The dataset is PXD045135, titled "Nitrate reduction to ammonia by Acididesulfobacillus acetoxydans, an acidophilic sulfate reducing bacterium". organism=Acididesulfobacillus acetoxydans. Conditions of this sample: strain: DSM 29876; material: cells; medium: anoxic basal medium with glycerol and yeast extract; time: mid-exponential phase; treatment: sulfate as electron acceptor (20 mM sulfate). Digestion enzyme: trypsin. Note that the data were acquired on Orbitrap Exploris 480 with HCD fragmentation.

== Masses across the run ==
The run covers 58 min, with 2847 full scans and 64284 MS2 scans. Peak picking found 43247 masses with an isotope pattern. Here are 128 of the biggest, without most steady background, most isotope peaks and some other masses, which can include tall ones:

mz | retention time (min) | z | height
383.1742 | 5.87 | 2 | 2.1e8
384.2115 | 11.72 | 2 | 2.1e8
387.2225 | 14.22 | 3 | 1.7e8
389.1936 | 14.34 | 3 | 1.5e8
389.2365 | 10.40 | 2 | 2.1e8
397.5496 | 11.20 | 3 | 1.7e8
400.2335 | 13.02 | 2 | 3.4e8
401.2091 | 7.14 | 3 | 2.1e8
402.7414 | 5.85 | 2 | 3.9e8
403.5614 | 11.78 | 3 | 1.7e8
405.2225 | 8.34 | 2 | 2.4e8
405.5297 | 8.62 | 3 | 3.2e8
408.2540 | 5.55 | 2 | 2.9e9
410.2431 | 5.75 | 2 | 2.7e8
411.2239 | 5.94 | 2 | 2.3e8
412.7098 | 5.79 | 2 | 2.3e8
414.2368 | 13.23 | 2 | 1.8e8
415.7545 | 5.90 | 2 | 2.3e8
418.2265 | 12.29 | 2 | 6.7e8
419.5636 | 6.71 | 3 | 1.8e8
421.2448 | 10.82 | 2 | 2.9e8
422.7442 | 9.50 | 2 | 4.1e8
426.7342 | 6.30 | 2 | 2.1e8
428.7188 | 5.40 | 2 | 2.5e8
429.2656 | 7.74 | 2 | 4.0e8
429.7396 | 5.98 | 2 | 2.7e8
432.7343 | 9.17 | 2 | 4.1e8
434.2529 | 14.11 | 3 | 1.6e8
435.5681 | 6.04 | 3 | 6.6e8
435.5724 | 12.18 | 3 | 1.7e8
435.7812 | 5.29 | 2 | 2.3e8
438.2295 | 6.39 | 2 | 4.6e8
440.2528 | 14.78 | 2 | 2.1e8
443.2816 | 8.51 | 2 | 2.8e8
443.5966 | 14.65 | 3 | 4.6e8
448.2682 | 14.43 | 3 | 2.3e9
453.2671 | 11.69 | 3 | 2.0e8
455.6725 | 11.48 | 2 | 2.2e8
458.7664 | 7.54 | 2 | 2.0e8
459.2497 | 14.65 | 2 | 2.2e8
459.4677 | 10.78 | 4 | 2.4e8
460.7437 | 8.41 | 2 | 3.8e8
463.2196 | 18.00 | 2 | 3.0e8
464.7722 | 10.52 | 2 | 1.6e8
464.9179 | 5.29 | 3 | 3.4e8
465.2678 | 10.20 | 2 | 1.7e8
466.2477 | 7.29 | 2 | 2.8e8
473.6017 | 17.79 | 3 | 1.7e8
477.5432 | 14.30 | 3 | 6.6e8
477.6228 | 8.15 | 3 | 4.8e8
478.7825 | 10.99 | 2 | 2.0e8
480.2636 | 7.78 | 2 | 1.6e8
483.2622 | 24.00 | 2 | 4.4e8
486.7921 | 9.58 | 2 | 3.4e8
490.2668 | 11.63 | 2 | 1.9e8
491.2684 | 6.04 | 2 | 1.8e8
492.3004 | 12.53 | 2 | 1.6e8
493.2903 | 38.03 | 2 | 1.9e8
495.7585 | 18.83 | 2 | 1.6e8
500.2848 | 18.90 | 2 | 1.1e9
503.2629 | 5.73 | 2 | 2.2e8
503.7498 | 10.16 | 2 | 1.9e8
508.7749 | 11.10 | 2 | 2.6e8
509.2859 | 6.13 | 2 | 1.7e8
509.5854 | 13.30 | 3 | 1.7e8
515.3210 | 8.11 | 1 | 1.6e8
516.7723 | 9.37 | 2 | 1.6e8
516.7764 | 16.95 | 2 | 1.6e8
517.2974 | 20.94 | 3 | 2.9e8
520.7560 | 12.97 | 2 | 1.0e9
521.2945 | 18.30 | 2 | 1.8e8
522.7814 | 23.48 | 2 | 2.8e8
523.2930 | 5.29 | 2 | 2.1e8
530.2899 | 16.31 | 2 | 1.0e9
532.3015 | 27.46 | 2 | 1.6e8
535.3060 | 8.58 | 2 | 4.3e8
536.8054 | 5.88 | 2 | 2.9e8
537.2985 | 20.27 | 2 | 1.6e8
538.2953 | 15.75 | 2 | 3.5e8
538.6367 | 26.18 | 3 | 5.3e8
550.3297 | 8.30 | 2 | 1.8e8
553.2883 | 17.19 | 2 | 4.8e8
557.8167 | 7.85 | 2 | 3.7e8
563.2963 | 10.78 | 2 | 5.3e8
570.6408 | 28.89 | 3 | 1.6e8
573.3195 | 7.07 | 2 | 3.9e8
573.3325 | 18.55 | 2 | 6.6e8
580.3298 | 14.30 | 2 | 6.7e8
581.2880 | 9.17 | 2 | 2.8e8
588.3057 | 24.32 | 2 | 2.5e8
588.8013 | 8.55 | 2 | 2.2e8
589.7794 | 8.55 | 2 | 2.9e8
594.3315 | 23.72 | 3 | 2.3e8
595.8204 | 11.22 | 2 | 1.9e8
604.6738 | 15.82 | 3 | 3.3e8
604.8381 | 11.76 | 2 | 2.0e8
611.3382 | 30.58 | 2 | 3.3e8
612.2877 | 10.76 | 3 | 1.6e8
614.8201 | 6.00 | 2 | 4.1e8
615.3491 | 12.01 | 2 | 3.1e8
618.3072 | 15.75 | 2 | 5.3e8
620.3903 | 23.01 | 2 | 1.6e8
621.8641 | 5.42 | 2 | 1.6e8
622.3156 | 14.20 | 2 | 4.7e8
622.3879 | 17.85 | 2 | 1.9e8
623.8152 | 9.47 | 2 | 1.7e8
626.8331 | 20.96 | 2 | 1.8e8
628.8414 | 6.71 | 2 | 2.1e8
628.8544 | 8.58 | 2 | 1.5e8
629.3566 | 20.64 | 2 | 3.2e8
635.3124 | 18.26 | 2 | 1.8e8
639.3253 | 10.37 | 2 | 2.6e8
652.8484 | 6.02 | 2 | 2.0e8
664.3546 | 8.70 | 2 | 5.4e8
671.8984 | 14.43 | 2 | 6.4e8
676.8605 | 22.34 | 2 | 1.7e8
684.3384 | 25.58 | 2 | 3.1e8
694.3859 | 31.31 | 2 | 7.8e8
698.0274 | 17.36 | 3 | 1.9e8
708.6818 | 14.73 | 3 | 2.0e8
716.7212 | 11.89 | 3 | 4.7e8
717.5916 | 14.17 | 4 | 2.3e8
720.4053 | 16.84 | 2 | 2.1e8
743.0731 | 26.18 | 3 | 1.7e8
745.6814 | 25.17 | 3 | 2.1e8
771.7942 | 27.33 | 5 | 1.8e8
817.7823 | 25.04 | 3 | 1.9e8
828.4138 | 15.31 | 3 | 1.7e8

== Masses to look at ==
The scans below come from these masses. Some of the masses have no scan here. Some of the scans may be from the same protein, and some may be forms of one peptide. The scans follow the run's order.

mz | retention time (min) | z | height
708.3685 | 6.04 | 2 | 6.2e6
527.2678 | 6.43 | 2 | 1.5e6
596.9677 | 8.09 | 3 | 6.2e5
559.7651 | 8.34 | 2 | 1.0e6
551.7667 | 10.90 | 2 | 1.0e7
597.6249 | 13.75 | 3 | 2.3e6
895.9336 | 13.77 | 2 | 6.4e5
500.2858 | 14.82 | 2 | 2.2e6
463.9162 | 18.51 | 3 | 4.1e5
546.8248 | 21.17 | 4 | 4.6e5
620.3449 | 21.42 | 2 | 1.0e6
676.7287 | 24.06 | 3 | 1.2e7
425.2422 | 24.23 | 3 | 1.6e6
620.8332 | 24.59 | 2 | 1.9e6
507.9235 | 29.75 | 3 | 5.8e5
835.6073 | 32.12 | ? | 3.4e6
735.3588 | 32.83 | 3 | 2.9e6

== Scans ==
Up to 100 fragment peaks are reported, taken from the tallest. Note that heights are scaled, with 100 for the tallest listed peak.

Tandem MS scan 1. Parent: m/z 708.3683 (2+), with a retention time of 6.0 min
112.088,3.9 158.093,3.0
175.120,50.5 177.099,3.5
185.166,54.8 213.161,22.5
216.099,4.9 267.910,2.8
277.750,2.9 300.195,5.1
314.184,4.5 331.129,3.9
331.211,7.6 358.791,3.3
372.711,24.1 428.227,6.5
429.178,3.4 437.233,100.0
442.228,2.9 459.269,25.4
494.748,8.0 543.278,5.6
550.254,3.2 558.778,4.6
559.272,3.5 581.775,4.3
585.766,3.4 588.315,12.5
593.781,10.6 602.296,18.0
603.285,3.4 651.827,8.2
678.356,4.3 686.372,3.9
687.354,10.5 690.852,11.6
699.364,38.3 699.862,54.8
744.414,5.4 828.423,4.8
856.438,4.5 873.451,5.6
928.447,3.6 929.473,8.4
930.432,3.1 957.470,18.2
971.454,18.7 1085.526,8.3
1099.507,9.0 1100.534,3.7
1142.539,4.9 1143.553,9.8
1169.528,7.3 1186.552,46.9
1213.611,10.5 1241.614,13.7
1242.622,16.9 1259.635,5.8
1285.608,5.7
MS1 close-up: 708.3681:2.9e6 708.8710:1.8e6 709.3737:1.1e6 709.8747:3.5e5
Assigned peaks:
175.120 y1+
331.211 y3+
459.269 y4+
588.315 y5+
744.414 y6+
372.711 y6++
873.451 y7+
437.233 y7++
494.748 y8++
558.778 y9++
602.296 y10++
651.827 y11++
213.161 b2+
300.195 b3+
543.278 b5+
828.423 b7+
957.470 b8+
1085.526 b9+
1142.539 b10+
1241.614 b11+
158.093 y1-NH3+
314.184 y3-NH3+
856.438 y7-NH3+
428.227 y7-H2O++
971.454 y8-NH3+
1099.507 y9-NH3+
550.254 y9-NH3++
1186.552 y10-NH3+
593.781 y10-NH3++
1285.608 y11-NH3+
185.166 a2+
929.473 a8+
699.364 precursor-H2O++
699.862 precursor-NH3++
216.099 internal SQ
331.129 internal SQD
112.088 imm(R-NH3)
1242.622 b11+ iso1
Putative IDs:
  LVSQDEREQGVR (0.99)
From: 3-dehydroquinate synthase (aroB, A0A8S0W3E5)

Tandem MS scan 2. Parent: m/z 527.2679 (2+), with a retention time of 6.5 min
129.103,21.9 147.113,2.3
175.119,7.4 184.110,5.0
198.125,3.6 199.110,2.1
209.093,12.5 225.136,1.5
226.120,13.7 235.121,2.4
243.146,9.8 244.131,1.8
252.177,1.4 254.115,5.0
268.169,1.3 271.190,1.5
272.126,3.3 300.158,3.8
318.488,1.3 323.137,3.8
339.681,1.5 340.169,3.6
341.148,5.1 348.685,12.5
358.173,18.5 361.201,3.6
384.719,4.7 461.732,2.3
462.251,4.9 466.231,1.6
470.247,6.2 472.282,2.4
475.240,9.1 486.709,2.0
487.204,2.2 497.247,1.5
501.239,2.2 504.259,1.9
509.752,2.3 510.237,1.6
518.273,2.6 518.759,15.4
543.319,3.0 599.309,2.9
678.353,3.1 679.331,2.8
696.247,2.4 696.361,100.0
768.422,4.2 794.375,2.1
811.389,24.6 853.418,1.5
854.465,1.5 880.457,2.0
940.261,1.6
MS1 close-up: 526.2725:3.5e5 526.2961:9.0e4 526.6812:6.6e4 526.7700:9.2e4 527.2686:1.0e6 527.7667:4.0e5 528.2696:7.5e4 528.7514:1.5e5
Assigned peaks:
175.119 y1+
361.201 y2+
462.251 y3+
599.309 y4+
300.158 y4++
696.361 y5+
348.685 y5++
811.389 y6+
470.247 y7++
243.146 b2+
358.173 b3+
678.353 y5-H2O+
679.331 y5-NH3+
339.681 y5-H2O++
340.169 y5-NH3++
461.732 y7-NH3++
225.136 b2-H2O+
226.120 b2-NH3+
341.148 b3-NH3+
518.759 precursor-NH3++
235.121 internal PH
244.131 internal KD
Putative IDs:
  NKDPHTWR (0.99)
From: Cobalt-precorrin-5B C(1)-methyltransferase (cbiD, A0A8S0WZD1)

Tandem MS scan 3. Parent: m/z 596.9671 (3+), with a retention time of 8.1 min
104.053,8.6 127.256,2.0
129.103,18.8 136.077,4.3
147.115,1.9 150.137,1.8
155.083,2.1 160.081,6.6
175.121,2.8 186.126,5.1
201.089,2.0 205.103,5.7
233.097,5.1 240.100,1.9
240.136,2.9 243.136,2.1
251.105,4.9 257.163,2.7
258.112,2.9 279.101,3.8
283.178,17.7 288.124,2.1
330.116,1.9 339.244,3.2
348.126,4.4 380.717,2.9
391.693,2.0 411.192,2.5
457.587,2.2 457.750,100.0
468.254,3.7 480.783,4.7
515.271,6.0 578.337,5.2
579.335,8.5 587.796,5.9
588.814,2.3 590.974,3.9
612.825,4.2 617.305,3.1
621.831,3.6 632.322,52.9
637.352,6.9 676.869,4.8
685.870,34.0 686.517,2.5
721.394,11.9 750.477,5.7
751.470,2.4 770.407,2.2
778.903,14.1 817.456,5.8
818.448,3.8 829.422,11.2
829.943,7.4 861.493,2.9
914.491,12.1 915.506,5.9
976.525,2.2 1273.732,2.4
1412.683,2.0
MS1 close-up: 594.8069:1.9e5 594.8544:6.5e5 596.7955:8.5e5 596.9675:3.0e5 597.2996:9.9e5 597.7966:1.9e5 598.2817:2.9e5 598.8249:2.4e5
Assigned peaks:
147.115 y1+
861.493 y7+
480.783 y8++
588.814 y10++
637.352 y11++
685.870 y12++
721.394 y13++
778.903 y14++
829.422 y15++
233.097 b2+
348.126 b3+
129.103 y1-H2O+
676.869 y12-H2O++
770.407 y14-NH3++
330.116 b3-H2O+
205.103 a2+
590.974 precursor-H2O+++
288.124 internal TDA
411.192 internal PPTD
104.053 imm(M)
Putative IDs:
  MTDAPPTDVRKTEAEK (0.99)
From: Cobalt-precorrin-5B C(1)-methyltransferase (cbiD, A0A8S0WZD1)

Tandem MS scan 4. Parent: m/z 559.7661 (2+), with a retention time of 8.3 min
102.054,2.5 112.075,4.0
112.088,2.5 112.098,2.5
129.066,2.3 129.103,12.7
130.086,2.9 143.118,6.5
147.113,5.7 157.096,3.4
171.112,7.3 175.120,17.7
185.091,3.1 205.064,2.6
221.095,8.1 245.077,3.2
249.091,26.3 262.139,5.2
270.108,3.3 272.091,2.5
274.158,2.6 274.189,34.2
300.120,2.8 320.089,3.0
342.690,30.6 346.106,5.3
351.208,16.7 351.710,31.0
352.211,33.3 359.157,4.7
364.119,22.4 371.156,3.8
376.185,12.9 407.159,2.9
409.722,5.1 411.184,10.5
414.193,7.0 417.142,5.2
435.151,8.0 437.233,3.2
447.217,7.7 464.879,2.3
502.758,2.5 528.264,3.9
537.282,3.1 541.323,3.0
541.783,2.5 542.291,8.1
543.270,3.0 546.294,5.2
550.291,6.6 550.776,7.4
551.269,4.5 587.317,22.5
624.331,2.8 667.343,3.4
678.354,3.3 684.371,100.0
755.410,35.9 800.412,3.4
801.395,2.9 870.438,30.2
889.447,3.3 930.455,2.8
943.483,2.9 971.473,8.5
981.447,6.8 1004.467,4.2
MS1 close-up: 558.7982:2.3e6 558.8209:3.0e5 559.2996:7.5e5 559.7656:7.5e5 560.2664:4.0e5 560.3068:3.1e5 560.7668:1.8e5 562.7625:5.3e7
Assigned peaks:
175.120 y1+
274.189 y2+
587.317 y5+
684.371 y6+
342.690 y6++
755.410 y7+
870.438 y8+
971.473 y9+
249.091 b2+
364.119 b3+
435.151 b4+
667.343 y6-NH3+
185.091 b2-CH4SO+
300.120 b3-CH4SO+
346.106 b3-H2O+
371.156 b4-CH4SO+
417.142 b4-H2O+
221.095 a2+
407.159 a4+
112.088 imm(R-NH3)
Putative IDs:
  M[Oxidation]TDAPPTDVR (0.99)
From: Cobalt-precorrin-5B C(1)-methyltransferase (cbiD, A0A8S0WZD1)

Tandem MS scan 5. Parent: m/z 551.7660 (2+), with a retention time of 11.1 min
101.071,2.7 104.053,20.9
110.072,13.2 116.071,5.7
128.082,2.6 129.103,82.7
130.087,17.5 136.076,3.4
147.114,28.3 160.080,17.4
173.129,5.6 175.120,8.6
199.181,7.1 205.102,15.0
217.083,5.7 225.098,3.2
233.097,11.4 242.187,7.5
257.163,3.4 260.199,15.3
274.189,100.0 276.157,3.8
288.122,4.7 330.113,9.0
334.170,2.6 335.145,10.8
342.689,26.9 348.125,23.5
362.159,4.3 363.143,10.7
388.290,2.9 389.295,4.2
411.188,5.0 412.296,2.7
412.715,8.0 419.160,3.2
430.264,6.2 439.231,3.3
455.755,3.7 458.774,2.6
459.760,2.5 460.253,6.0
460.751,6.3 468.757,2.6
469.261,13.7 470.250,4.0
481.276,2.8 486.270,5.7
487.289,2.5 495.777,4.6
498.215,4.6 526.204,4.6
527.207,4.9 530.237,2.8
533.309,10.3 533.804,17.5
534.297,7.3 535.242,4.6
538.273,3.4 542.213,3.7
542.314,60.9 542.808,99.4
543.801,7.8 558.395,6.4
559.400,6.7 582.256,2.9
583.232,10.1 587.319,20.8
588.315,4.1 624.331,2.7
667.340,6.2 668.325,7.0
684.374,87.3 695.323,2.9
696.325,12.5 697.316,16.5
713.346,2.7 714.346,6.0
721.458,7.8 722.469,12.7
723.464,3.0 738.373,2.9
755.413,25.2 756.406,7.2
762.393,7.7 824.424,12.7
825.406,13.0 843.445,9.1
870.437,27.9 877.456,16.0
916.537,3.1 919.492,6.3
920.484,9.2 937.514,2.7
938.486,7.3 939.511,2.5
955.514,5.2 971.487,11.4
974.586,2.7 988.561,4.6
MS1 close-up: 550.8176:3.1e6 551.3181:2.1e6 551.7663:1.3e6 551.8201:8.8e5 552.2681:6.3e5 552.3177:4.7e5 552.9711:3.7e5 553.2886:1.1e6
Against scan 4, the neutral mass is about 16.00 Da lighter. The peaks in common include that scan's y1+, y2+, y5+, y6+, y6++, y7+, y8+ and y9+. Shifted by that mass: that scan's b2+ to 233.097, b3+ to 348.125, b4+ to 419.160.
Assigned peaks:
175.120 y1+
274.189 y2+
587.319 y5+
684.374 y6+
342.689 y6++
755.413 y7+
870.437 y8+
971.487 y9+
233.097 b2+
348.125 b3+
419.160 b4+
257.163 y2-NH3+
667.340 y6-NH3+
330.113 b3-H2O+
205.102 a2+
288.122 internal TDA
411.188 internal PPTD
104.053 imm(M)
Putative IDs:
  MTDAPPTDVR (0.99)
From: Cobalt-precorrin-5B C(1)-methyltransferase (cbiD, A0A8S0WZD1)

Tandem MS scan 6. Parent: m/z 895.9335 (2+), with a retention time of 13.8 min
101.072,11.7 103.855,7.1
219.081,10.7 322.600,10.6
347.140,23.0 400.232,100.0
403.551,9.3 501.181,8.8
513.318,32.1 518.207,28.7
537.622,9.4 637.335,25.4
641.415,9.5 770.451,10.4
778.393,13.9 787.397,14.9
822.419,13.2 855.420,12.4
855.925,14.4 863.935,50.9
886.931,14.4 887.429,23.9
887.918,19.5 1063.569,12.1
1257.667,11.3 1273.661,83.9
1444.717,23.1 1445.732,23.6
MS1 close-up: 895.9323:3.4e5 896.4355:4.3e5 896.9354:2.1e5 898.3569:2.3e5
Assigned peaks:
400.232 y4+
513.318 y5+
641.415 y6+
770.451 y7+
1273.661 y11+
637.335 y11++
1444.717 y13+
822.419 y15++
219.081 b2+
347.140 b3+
518.207 b5+
501.181 b5-NH3+
863.935 precursor-CH4SO++
886.931 precursor-H2O++
887.429 precursor-NH3++
101.072 imm(Q)
1445.732 y13+ iso1
Putative IDs:
  M[Oxidation]AQGNPNEYEKLPGAR (0.99)
From: 4-hydroxy-tetrahydrodipicolinate reductase (dapB, A0A8S0Y3X2)

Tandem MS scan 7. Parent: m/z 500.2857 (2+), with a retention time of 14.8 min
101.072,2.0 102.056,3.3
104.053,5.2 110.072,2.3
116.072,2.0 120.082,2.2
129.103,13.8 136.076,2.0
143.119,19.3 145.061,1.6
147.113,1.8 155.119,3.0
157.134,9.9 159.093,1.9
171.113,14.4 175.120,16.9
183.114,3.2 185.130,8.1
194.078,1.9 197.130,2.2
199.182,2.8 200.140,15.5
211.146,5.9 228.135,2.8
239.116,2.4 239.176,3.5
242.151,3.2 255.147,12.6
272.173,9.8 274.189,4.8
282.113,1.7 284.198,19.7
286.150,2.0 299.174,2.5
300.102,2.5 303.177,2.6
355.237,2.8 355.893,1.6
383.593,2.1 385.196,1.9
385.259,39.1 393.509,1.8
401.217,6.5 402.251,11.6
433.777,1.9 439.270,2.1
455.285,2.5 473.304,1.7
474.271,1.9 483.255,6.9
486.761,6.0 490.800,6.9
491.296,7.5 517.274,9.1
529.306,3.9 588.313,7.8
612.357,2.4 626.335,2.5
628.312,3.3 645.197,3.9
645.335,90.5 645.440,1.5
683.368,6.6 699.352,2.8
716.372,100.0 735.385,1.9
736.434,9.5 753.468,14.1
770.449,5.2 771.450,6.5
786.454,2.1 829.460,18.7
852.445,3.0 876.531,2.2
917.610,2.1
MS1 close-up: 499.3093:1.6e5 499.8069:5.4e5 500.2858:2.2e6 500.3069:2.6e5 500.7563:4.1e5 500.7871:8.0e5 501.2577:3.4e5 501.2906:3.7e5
Assigned peaks:
175.120 y1+
303.177 y2+
402.251 y3+
517.274 y4+
588.313 y5+
645.335 y6+
716.372 y7+
829.460 y8+
171.113 b2+
284.198 b3+
355.237 b4+
286.150 y2-NH3+
628.312 y6-NH3+
699.352 y7-NH3+
143.119 a2+
157.134 internal IA-CO
185.130 internal IA
200.140 internal VQ-CO
228.135 internal VQ
242.151 internal IAG
101.072 imm(Q)
Putative IDs:
  GLIAGADVQR (0.99)
From: 3-dehydroquinate synthase (aroB, A0A8S0W3E5)

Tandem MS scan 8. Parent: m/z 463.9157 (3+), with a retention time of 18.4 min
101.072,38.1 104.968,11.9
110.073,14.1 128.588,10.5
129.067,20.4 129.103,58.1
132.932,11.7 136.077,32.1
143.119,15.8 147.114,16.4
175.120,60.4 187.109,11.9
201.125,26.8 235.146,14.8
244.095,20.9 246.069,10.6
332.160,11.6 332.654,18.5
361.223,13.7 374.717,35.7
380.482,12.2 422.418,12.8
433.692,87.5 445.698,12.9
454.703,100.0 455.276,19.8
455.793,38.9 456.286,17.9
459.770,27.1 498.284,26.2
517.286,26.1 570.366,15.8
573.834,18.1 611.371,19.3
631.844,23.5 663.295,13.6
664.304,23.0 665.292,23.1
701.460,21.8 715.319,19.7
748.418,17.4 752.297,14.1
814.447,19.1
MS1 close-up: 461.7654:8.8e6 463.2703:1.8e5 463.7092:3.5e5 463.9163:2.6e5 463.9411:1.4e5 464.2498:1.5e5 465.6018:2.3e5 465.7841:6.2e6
Assigned peaks:
175.120 y1+
361.223 y3+
498.284 y4+
611.371 y5+
748.418 y6+
374.717 y6++
459.770 y8++
517.286 y9++
573.834 y10++
129.067 b2+
244.095 b3+
101.072 a2+
110.073 imm(H)
Putative IDs:
  GADIDGIHIHSVR (0.99)
From: 4-hydroxy-tetrahydrodipicolinate reductase (dapB, A0A8S0Y3X2)

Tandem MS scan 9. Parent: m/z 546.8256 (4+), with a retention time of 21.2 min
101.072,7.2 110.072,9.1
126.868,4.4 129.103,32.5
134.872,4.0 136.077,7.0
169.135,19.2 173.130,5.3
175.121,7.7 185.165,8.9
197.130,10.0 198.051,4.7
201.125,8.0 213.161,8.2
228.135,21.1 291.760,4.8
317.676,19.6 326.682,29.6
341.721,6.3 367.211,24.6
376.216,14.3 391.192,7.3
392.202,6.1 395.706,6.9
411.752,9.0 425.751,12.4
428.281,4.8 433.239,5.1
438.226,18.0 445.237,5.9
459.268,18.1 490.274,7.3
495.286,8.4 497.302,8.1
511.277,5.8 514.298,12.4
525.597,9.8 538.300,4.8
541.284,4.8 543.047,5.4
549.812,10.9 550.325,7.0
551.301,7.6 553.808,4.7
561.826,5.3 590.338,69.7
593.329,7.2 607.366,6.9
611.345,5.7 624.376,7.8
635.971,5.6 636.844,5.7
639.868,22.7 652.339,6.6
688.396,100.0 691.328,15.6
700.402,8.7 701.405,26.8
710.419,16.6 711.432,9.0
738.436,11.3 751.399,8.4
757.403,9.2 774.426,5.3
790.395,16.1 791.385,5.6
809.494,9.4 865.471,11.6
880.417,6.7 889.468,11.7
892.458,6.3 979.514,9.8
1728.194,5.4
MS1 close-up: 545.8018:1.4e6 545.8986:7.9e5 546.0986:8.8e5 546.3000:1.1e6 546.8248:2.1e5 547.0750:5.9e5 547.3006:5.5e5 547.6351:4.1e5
Assigned peaks:
175.121 y1+
428.281 y3+
738.436 y6+
497.302 y9++
561.826 y10++
590.338 y11++
639.868 y12++
688.396 y13++
459.268 y13+++
710.419 b7+
809.494 b8+
607.366 y5-NH3+
101.072 imm(Q)
Putative IDs:
  VSKPGLQVPVGEAAINPVPRR (0.90)
From: Cobalt-precorrin-5B C(1)-methyltransferase (cbiD, A0A8S0WZD1)
Looks chimeric with: RGSHITVVVGDKKED/3 at m/z 547.30, with b4+ 438.226, y6+ 691.328, y7+ 790.395, y8+ 889.468

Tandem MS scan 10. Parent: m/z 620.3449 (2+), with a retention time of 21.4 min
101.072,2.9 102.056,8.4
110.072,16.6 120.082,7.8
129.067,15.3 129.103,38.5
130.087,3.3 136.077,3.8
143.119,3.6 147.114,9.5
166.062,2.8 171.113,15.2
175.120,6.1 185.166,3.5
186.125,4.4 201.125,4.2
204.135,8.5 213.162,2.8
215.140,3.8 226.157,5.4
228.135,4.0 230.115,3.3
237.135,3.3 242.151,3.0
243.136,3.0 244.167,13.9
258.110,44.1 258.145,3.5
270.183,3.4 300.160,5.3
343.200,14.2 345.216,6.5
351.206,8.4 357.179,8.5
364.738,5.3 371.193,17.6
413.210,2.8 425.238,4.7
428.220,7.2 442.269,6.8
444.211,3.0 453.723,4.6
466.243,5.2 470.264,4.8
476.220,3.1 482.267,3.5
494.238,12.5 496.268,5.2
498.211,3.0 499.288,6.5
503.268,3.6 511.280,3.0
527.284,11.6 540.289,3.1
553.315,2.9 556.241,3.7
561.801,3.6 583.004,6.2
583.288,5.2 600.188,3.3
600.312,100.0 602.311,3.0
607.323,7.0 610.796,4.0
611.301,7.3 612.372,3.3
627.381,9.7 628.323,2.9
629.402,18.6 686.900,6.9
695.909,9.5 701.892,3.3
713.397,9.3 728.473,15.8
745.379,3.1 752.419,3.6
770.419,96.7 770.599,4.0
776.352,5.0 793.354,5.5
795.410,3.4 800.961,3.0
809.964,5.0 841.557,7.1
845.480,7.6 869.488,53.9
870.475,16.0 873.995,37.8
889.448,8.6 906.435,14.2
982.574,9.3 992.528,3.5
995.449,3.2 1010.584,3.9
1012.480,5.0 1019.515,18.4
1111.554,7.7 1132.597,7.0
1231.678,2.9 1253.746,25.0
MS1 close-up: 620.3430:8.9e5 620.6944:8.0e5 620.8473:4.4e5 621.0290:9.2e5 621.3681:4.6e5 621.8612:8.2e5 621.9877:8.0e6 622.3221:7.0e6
Assigned peaks:
175.120 y1+
600.312 y6+
713.397 y7+
770.419 y8+
869.488 y9+
982.574 y10+
129.067 b2+
258.110 b3+
371.193 b4+
470.264 b5+
527.284 b6+
583.288 y6-NH3+
101.072 a2+
230.115 a3+
343.200 a4+
442.269 a5+
499.288 a6+
270.183 internal IVG
300.160 internal GEI
102.056 imm(E)
Putative IDs:
  AGEIVGIPGAAER (0.99)
From: Multimeric flavodoxin WrbA (DEACI_2488, A0A8S0W8F9)
Looks chimeric with: IGAEVHPSDILVGKVTPK/3 at m/z 620.69, with y1+ 147.114, b2+ 171.113, b3+ 242.151, y2+ 244.167, y3+ 345.216, b6+ 607.323, y6+ 629.402, y7+ 728.473, y8+ 841.557, b9+ 906.435, b10+ 1019.515, b12+ 1231.678, y12+ 1253.746

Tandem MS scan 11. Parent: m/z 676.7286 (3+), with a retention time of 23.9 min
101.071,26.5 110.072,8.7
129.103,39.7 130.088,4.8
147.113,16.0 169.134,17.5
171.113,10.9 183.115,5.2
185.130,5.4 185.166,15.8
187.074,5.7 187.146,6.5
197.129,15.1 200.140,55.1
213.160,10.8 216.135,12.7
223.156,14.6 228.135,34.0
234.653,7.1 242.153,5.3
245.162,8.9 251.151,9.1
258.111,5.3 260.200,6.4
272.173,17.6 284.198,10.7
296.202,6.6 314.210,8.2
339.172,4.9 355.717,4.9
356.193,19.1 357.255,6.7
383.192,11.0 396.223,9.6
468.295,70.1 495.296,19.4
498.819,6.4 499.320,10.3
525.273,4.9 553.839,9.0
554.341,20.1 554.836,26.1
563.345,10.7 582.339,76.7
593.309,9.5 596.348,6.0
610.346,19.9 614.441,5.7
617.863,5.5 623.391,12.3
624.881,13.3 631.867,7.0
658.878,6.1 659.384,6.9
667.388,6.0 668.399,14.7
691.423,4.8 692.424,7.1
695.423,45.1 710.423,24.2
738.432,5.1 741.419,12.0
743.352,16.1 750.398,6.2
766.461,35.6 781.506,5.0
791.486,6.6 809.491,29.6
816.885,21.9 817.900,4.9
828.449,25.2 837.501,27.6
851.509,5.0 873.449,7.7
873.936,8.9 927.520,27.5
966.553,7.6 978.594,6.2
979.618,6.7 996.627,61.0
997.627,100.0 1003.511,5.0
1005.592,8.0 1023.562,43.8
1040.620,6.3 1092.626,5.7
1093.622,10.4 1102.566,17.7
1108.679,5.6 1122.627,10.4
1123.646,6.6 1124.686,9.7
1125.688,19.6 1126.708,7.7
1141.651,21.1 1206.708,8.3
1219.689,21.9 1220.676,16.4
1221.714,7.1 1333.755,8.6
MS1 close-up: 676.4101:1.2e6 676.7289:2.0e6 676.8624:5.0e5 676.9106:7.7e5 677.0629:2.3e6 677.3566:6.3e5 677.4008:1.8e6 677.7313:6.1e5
Relative to scan 9, the neutral mass is about 156.11 Da lighter. Recurring here: that scan's b7+ and b8+. Moved by the same mass, divided by the ion's charge: that scan's y3+ to 272.173 (y2+ here), y6+ to 582.339 (y5+ here), y13++ to 610.346 (y12++ here).
Assigned peaks:
272.173 y2+
468.295 y4+
234.653 y4++
582.339 y5+
695.423 y6+
766.461 y7+
837.501 y8+
966.553 y9+
1023.562 y10+
1122.627 y11+
1219.689 y12+
610.346 y12++
710.423 b7+
355.717 b7++
809.491 b8+
596.348 b12++
631.867 b13++
1333.755 b14+
667.388 b14++
927.520 b19++
692.424 b7-H2O+
791.486 b8-H2O+
658.878 b14-NH3++
258.111 internal GEA
383.192 internal PVGE
495.296 internal PGLQV
525.273 internal PVGEAA
101.071 imm(Q)
659.384 b14-NH3++ iso1
Putative IDs:
  VSKPGLQVPVGEAAINPVPR (0.99)
From: Cobalt-precorrin-5B C(1)-methyltransferase (cbiD, A0A8S0WZD1)
Looks chimeric with: NIQPLGDRVVIK/2 at m/z 676.41, with y1+ 147.113, b2+ 228.135, y2+ 260.200, b3+ 356.193, y5+ 614.441, y9+ 996.627, b10+ 1092.626, y10+ 1124.686

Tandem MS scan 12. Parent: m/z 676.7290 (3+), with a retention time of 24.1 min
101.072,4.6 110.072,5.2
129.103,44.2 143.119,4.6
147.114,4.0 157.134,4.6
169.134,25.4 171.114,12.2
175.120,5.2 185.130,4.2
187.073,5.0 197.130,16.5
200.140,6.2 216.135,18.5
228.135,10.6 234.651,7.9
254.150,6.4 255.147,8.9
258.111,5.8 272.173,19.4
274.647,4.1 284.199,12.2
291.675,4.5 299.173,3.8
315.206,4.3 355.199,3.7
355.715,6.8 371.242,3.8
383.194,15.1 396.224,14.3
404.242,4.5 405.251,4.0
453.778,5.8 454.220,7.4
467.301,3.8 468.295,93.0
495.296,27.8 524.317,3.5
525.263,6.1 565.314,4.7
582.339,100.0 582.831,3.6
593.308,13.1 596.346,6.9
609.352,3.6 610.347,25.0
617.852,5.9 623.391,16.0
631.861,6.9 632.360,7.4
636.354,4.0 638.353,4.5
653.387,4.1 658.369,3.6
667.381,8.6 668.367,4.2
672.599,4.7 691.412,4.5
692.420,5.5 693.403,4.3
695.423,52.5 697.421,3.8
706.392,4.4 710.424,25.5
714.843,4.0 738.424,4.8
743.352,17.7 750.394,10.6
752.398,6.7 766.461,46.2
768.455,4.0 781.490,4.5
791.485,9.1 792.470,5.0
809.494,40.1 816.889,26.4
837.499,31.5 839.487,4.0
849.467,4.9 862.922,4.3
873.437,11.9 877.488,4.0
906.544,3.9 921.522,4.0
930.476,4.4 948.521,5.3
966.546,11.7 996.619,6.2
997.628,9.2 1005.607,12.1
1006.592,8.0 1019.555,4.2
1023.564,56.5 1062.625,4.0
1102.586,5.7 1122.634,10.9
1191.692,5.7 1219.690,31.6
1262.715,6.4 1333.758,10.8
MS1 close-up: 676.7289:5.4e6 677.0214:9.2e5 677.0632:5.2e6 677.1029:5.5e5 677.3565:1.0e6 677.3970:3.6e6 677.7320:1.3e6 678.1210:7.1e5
Same precursor as scan 11 and at about the same time. Recurring here: that scan's y6+, y7+, y8+, y9+, y10+, y11+, y12+ and y12++.
Assigned peaks:
175.120 y1+
272.173 y2+
371.242 y3+
468.295 y4+
234.651 y4++
582.339 y5+
291.675 y5++
695.423 y6+
766.461 y7+
837.499 y8+
966.546 y9+
1023.564 y10+
1122.634 y11+
1219.690 y12+
610.347 y12++
315.206 b3+
710.424 b7+
355.715 b7++
809.494 b8+
405.251 b8++
906.544 b9+
453.778 b9++
1005.607 b10+
1062.625 b11+
1191.692 b12+
596.346 b12++
1262.715 b13+
631.861 b13++
1333.758 b14+
667.381 b14++
255.147 y2-NH3+
565.314 y5-NH3+
948.521 y9-H2O+
692.420 b7-H2O+
693.403 b7-NH3+
791.485 b8-H2O+
792.470 b8-NH3+
658.369 b14-H2O++
143.119 internal GL-CO
157.134 internal AI-CO
169.134 internal VP-CO
171.114 internal GL
185.130 internal AI
187.073 internal GE
197.130 internal VP
200.140 internal QV-CO
216.135 internal SK
228.135 internal QV
254.150 internal PVG
258.111 internal GEA
299.173 internal GLQ
383.194 internal PVGE
396.224 internal PGLQ
495.296 internal PGLQV
101.072 imm(Q)
632.360 b13++ iso1
Putative IDs:
  VSKPGLQVPVGEAAINPVPR (0.99)
From: Cobalt-precorrin-5B C(1)-methyltransferase (cbiD, A0A8S0WZD1)

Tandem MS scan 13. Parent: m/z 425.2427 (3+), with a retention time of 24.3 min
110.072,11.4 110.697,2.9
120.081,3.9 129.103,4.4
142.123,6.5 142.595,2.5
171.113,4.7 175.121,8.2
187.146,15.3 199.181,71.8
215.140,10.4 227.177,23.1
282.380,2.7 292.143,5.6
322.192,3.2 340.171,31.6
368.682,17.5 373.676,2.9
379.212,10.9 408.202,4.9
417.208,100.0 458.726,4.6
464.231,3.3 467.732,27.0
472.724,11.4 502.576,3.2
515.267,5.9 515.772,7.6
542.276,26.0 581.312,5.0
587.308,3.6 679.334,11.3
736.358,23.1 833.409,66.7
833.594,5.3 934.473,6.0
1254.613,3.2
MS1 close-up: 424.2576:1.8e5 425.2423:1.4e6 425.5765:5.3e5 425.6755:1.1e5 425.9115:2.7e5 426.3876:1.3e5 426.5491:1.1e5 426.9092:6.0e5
Assigned peaks:
175.121 y1+
322.192 y2+
379.212 y3+
542.276 y4+
679.334 y5+
340.171 y5++
736.358 y6+
368.682 y6++
833.409 y7+
417.208 y7++
467.732 y8++
227.177 b2+
458.726 y8-H2O++
515.267 y9-H2O++
199.181 a2+
187.146 internal LT-CO
215.140 internal LT
292.143 internal PGH
110.072 imm(H)
120.081 imm(F)
Putative IDs:
  IILTPGHYGFR (0.99)
From: Cobalt-precorrin-5B C(1)-methyltransferase (cbiD, A0A8S0WZD1)

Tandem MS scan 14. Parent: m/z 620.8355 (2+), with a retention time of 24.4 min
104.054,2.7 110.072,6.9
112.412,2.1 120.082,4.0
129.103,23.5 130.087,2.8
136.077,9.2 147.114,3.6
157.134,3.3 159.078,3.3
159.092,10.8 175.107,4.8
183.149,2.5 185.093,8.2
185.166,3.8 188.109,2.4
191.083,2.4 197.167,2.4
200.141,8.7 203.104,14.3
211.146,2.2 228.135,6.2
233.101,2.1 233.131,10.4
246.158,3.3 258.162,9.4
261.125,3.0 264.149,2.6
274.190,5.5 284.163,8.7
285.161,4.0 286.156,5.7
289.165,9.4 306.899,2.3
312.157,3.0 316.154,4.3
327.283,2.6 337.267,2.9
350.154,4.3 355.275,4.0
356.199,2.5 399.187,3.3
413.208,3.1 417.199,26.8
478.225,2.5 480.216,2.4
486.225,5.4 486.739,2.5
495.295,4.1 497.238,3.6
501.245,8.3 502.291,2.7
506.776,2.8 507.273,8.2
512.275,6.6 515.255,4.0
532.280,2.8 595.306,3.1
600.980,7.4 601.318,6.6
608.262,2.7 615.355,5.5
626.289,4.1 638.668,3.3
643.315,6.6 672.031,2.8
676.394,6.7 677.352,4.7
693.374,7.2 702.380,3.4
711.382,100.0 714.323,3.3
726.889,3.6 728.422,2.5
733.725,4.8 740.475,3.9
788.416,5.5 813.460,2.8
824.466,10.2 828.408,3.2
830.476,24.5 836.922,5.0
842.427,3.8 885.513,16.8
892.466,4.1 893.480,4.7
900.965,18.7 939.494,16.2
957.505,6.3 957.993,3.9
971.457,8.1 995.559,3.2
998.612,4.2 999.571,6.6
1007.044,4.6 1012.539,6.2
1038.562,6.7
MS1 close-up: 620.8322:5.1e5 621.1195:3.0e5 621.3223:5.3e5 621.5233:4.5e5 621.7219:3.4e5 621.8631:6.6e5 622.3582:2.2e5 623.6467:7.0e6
Assigned peaks:
289.165 y3+
501.245 y5+
711.382 y7+
356.199 y7++
824.466 y8+
939.494 y9+
1038.562 y10+
203.104 b2+
417.199 b4+
693.374 y7-H2O+
185.093 b2-H2O+
284.163 b3-H2O+
399.187 b4-H2O+
512.275 b5-H2O+
175.107 a2+
316.154 internal TVD
Putative IDs:
  TTVDIPLPDGGR (0.99)
From: Cobalt-precorrin-5B C(1)-methyltransferase (cbiD, A0A8S0WZD1)

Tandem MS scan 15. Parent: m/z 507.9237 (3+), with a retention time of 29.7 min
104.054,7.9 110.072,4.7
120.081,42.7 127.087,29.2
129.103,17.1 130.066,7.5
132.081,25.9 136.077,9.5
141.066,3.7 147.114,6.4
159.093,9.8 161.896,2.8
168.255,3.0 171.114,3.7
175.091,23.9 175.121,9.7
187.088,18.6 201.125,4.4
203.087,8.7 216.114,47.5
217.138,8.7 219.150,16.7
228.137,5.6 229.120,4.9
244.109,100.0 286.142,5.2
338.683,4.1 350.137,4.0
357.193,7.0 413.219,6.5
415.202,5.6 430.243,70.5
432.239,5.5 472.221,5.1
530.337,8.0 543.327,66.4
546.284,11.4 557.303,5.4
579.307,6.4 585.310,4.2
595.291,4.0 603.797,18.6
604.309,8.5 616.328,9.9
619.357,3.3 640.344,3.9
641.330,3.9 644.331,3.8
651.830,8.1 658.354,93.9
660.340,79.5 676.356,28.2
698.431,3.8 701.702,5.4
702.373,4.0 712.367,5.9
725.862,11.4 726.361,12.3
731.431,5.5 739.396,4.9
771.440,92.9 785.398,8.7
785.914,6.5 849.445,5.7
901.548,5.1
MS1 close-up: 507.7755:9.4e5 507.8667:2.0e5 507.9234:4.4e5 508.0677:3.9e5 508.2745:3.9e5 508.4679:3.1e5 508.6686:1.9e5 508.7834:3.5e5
Assigned peaks:
175.121 y1+
432.239 y3+
579.307 y4+
676.356 y5+
338.683 y5++
546.284 y8++
603.797 y9++
660.340 y10++
725.862 y11++
203.087 b2+
595.291 y9-NH3++
651.830 y10-NH3++
175.091 a2+
104.054 imm(M)
120.081 imm(F)
159.093 imm(W)
726.361 y11++ iso1
Putative IDs:
  AMIDRMQPFWAR (0.99)
From: Multimeric flavodoxin WrbA (DEACI_2488, A0A8S0W8F9)

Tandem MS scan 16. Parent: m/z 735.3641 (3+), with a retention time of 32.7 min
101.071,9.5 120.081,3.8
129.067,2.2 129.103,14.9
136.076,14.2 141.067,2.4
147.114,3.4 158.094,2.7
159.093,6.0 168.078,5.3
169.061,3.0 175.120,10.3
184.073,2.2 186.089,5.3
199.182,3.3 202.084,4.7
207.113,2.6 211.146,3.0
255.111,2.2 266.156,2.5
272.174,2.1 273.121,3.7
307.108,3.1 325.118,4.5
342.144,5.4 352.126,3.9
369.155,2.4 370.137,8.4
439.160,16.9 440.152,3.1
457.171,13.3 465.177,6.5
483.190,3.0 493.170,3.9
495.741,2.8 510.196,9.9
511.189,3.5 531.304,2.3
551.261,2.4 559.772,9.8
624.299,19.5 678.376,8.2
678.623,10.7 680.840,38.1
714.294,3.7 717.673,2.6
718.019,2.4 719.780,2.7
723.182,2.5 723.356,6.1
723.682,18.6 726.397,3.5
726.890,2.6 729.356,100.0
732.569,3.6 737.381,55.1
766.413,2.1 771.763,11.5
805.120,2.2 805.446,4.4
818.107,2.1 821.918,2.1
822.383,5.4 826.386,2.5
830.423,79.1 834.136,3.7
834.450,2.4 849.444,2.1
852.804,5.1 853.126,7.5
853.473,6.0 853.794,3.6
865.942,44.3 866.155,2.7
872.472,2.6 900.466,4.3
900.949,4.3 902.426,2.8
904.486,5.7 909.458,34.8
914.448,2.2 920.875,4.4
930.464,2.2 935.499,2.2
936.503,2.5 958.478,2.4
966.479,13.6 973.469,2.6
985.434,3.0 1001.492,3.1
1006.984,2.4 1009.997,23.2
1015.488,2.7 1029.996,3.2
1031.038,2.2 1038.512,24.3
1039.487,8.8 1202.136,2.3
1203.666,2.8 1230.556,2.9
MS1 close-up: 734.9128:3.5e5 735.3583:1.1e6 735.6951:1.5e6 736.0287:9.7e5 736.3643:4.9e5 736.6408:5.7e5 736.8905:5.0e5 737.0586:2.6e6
Assigned peaks:
175.120 y1+
531.304 y4+
266.156 y4++
495.741 y8++
559.772 y9++
624.299 y10++
680.840 y11++
737.381 y12++
830.423 y13++
865.942 y14++
909.458 y15++
966.479 y16++
1009.997 y17++
1038.512 y18++
186.089 b2+
273.121 b3+
1015.488 b18++
902.426 y7-NH3+
551.261 y9-NH3++
1230.556 y10-NH3+
900.949 y15-NH3++
1001.492 y17-NH3++
1029.996 y18-NH3++
168.078 b2-H2O+
169.061 b2-NH3+
255.111 b3-H2O+
369.155 b4-H2O+
370.137 b4-NH3+
457.171 b5-NH3+
714.294 b7-NH3+
826.386 b8-H2O+
101.071 a1+
158.094 a2+
729.356 precursor-H2O+++
184.073 internal SN-H2O
202.084 internal SN
159.093 imm(W)
Putative IDs:
  QGSNSAWLLEQAMQEARER (0.99)
From: Multimeric flavodoxin WrbA (DEACI_2488, A0A8S0W8F9)

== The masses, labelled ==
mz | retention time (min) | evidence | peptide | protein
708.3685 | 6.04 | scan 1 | LVSQDEREQGVR | aroB
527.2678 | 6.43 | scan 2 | NKDPHTWR | cbiD
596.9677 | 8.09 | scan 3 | MTDAPPTDVRKTEAEK | cbiD
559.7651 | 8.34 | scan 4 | M[Oxidation]TDAPPTDVR | cbiD
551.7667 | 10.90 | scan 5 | MTDAPPTDVR | cbiD
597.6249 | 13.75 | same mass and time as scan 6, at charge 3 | M[Oxidation]AQGNPNEYEKLPGAR | dapB
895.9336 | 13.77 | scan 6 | M[Oxidation]AQGNPNEYEKLPGAR | dapB
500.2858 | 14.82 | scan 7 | GLIAGADVQR | aroB
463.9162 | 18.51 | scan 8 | GADIDGIHIHSVR | dapB
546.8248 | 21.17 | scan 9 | VSKPGLQVPVGEAAINPVPRR | cbiD
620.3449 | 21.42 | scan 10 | AGEIVGIPGAAER | Multimeric flavodoxin WrbA (A0A8S0W8F9)
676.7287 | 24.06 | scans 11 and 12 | VSKPGLQVPVGEAAINPVPR | cbiD
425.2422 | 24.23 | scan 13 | IILTPGHYGFR | cbiD
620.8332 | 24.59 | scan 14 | TTVDIPLPDGGR | cbiD
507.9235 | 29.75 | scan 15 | AMIDRMQPFWAR | Multimeric flavodoxin WrbA (A0A8S0W8F9)
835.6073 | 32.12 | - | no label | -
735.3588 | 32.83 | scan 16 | QGSNSAWLLEQAMQEARER | Multimeric flavodoxin WrbA (A0A8S0W8F9)

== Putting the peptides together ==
- Scans 1 and 7: 2 peptides of 3-dehydroquinate synthase (aroB, A0A8S0W3E5). These scans cover residues 232-243 and 286-295 of its 369 residues.
- Scans 2, 3, 4, 5, 9, 11, 12, 13 and 14: 7 peptides of Cobalt-precorrin-5B C(1)-methyltransferase (cbiD, A0A8S0WZD1). These scans cover residues 4-11, 61-76, 82-93, 152-172 and 250-260 of its 418 residues.
- Scans 6 and 8: 2 peptides of 4-hydroxy-tetrahydrodipicolinate reductase (dapB, A0A8S0Y3X2). These scans cover residues 182-210 of its 267 residues.
- Scans 10, 15 and 16: 3 peptides of Multimeric flavodoxin WrbA (DEACI_2488, A0A8S0W8F9). These scans cover residues 14-32, 97-108 and 168-180 of its 190 residues.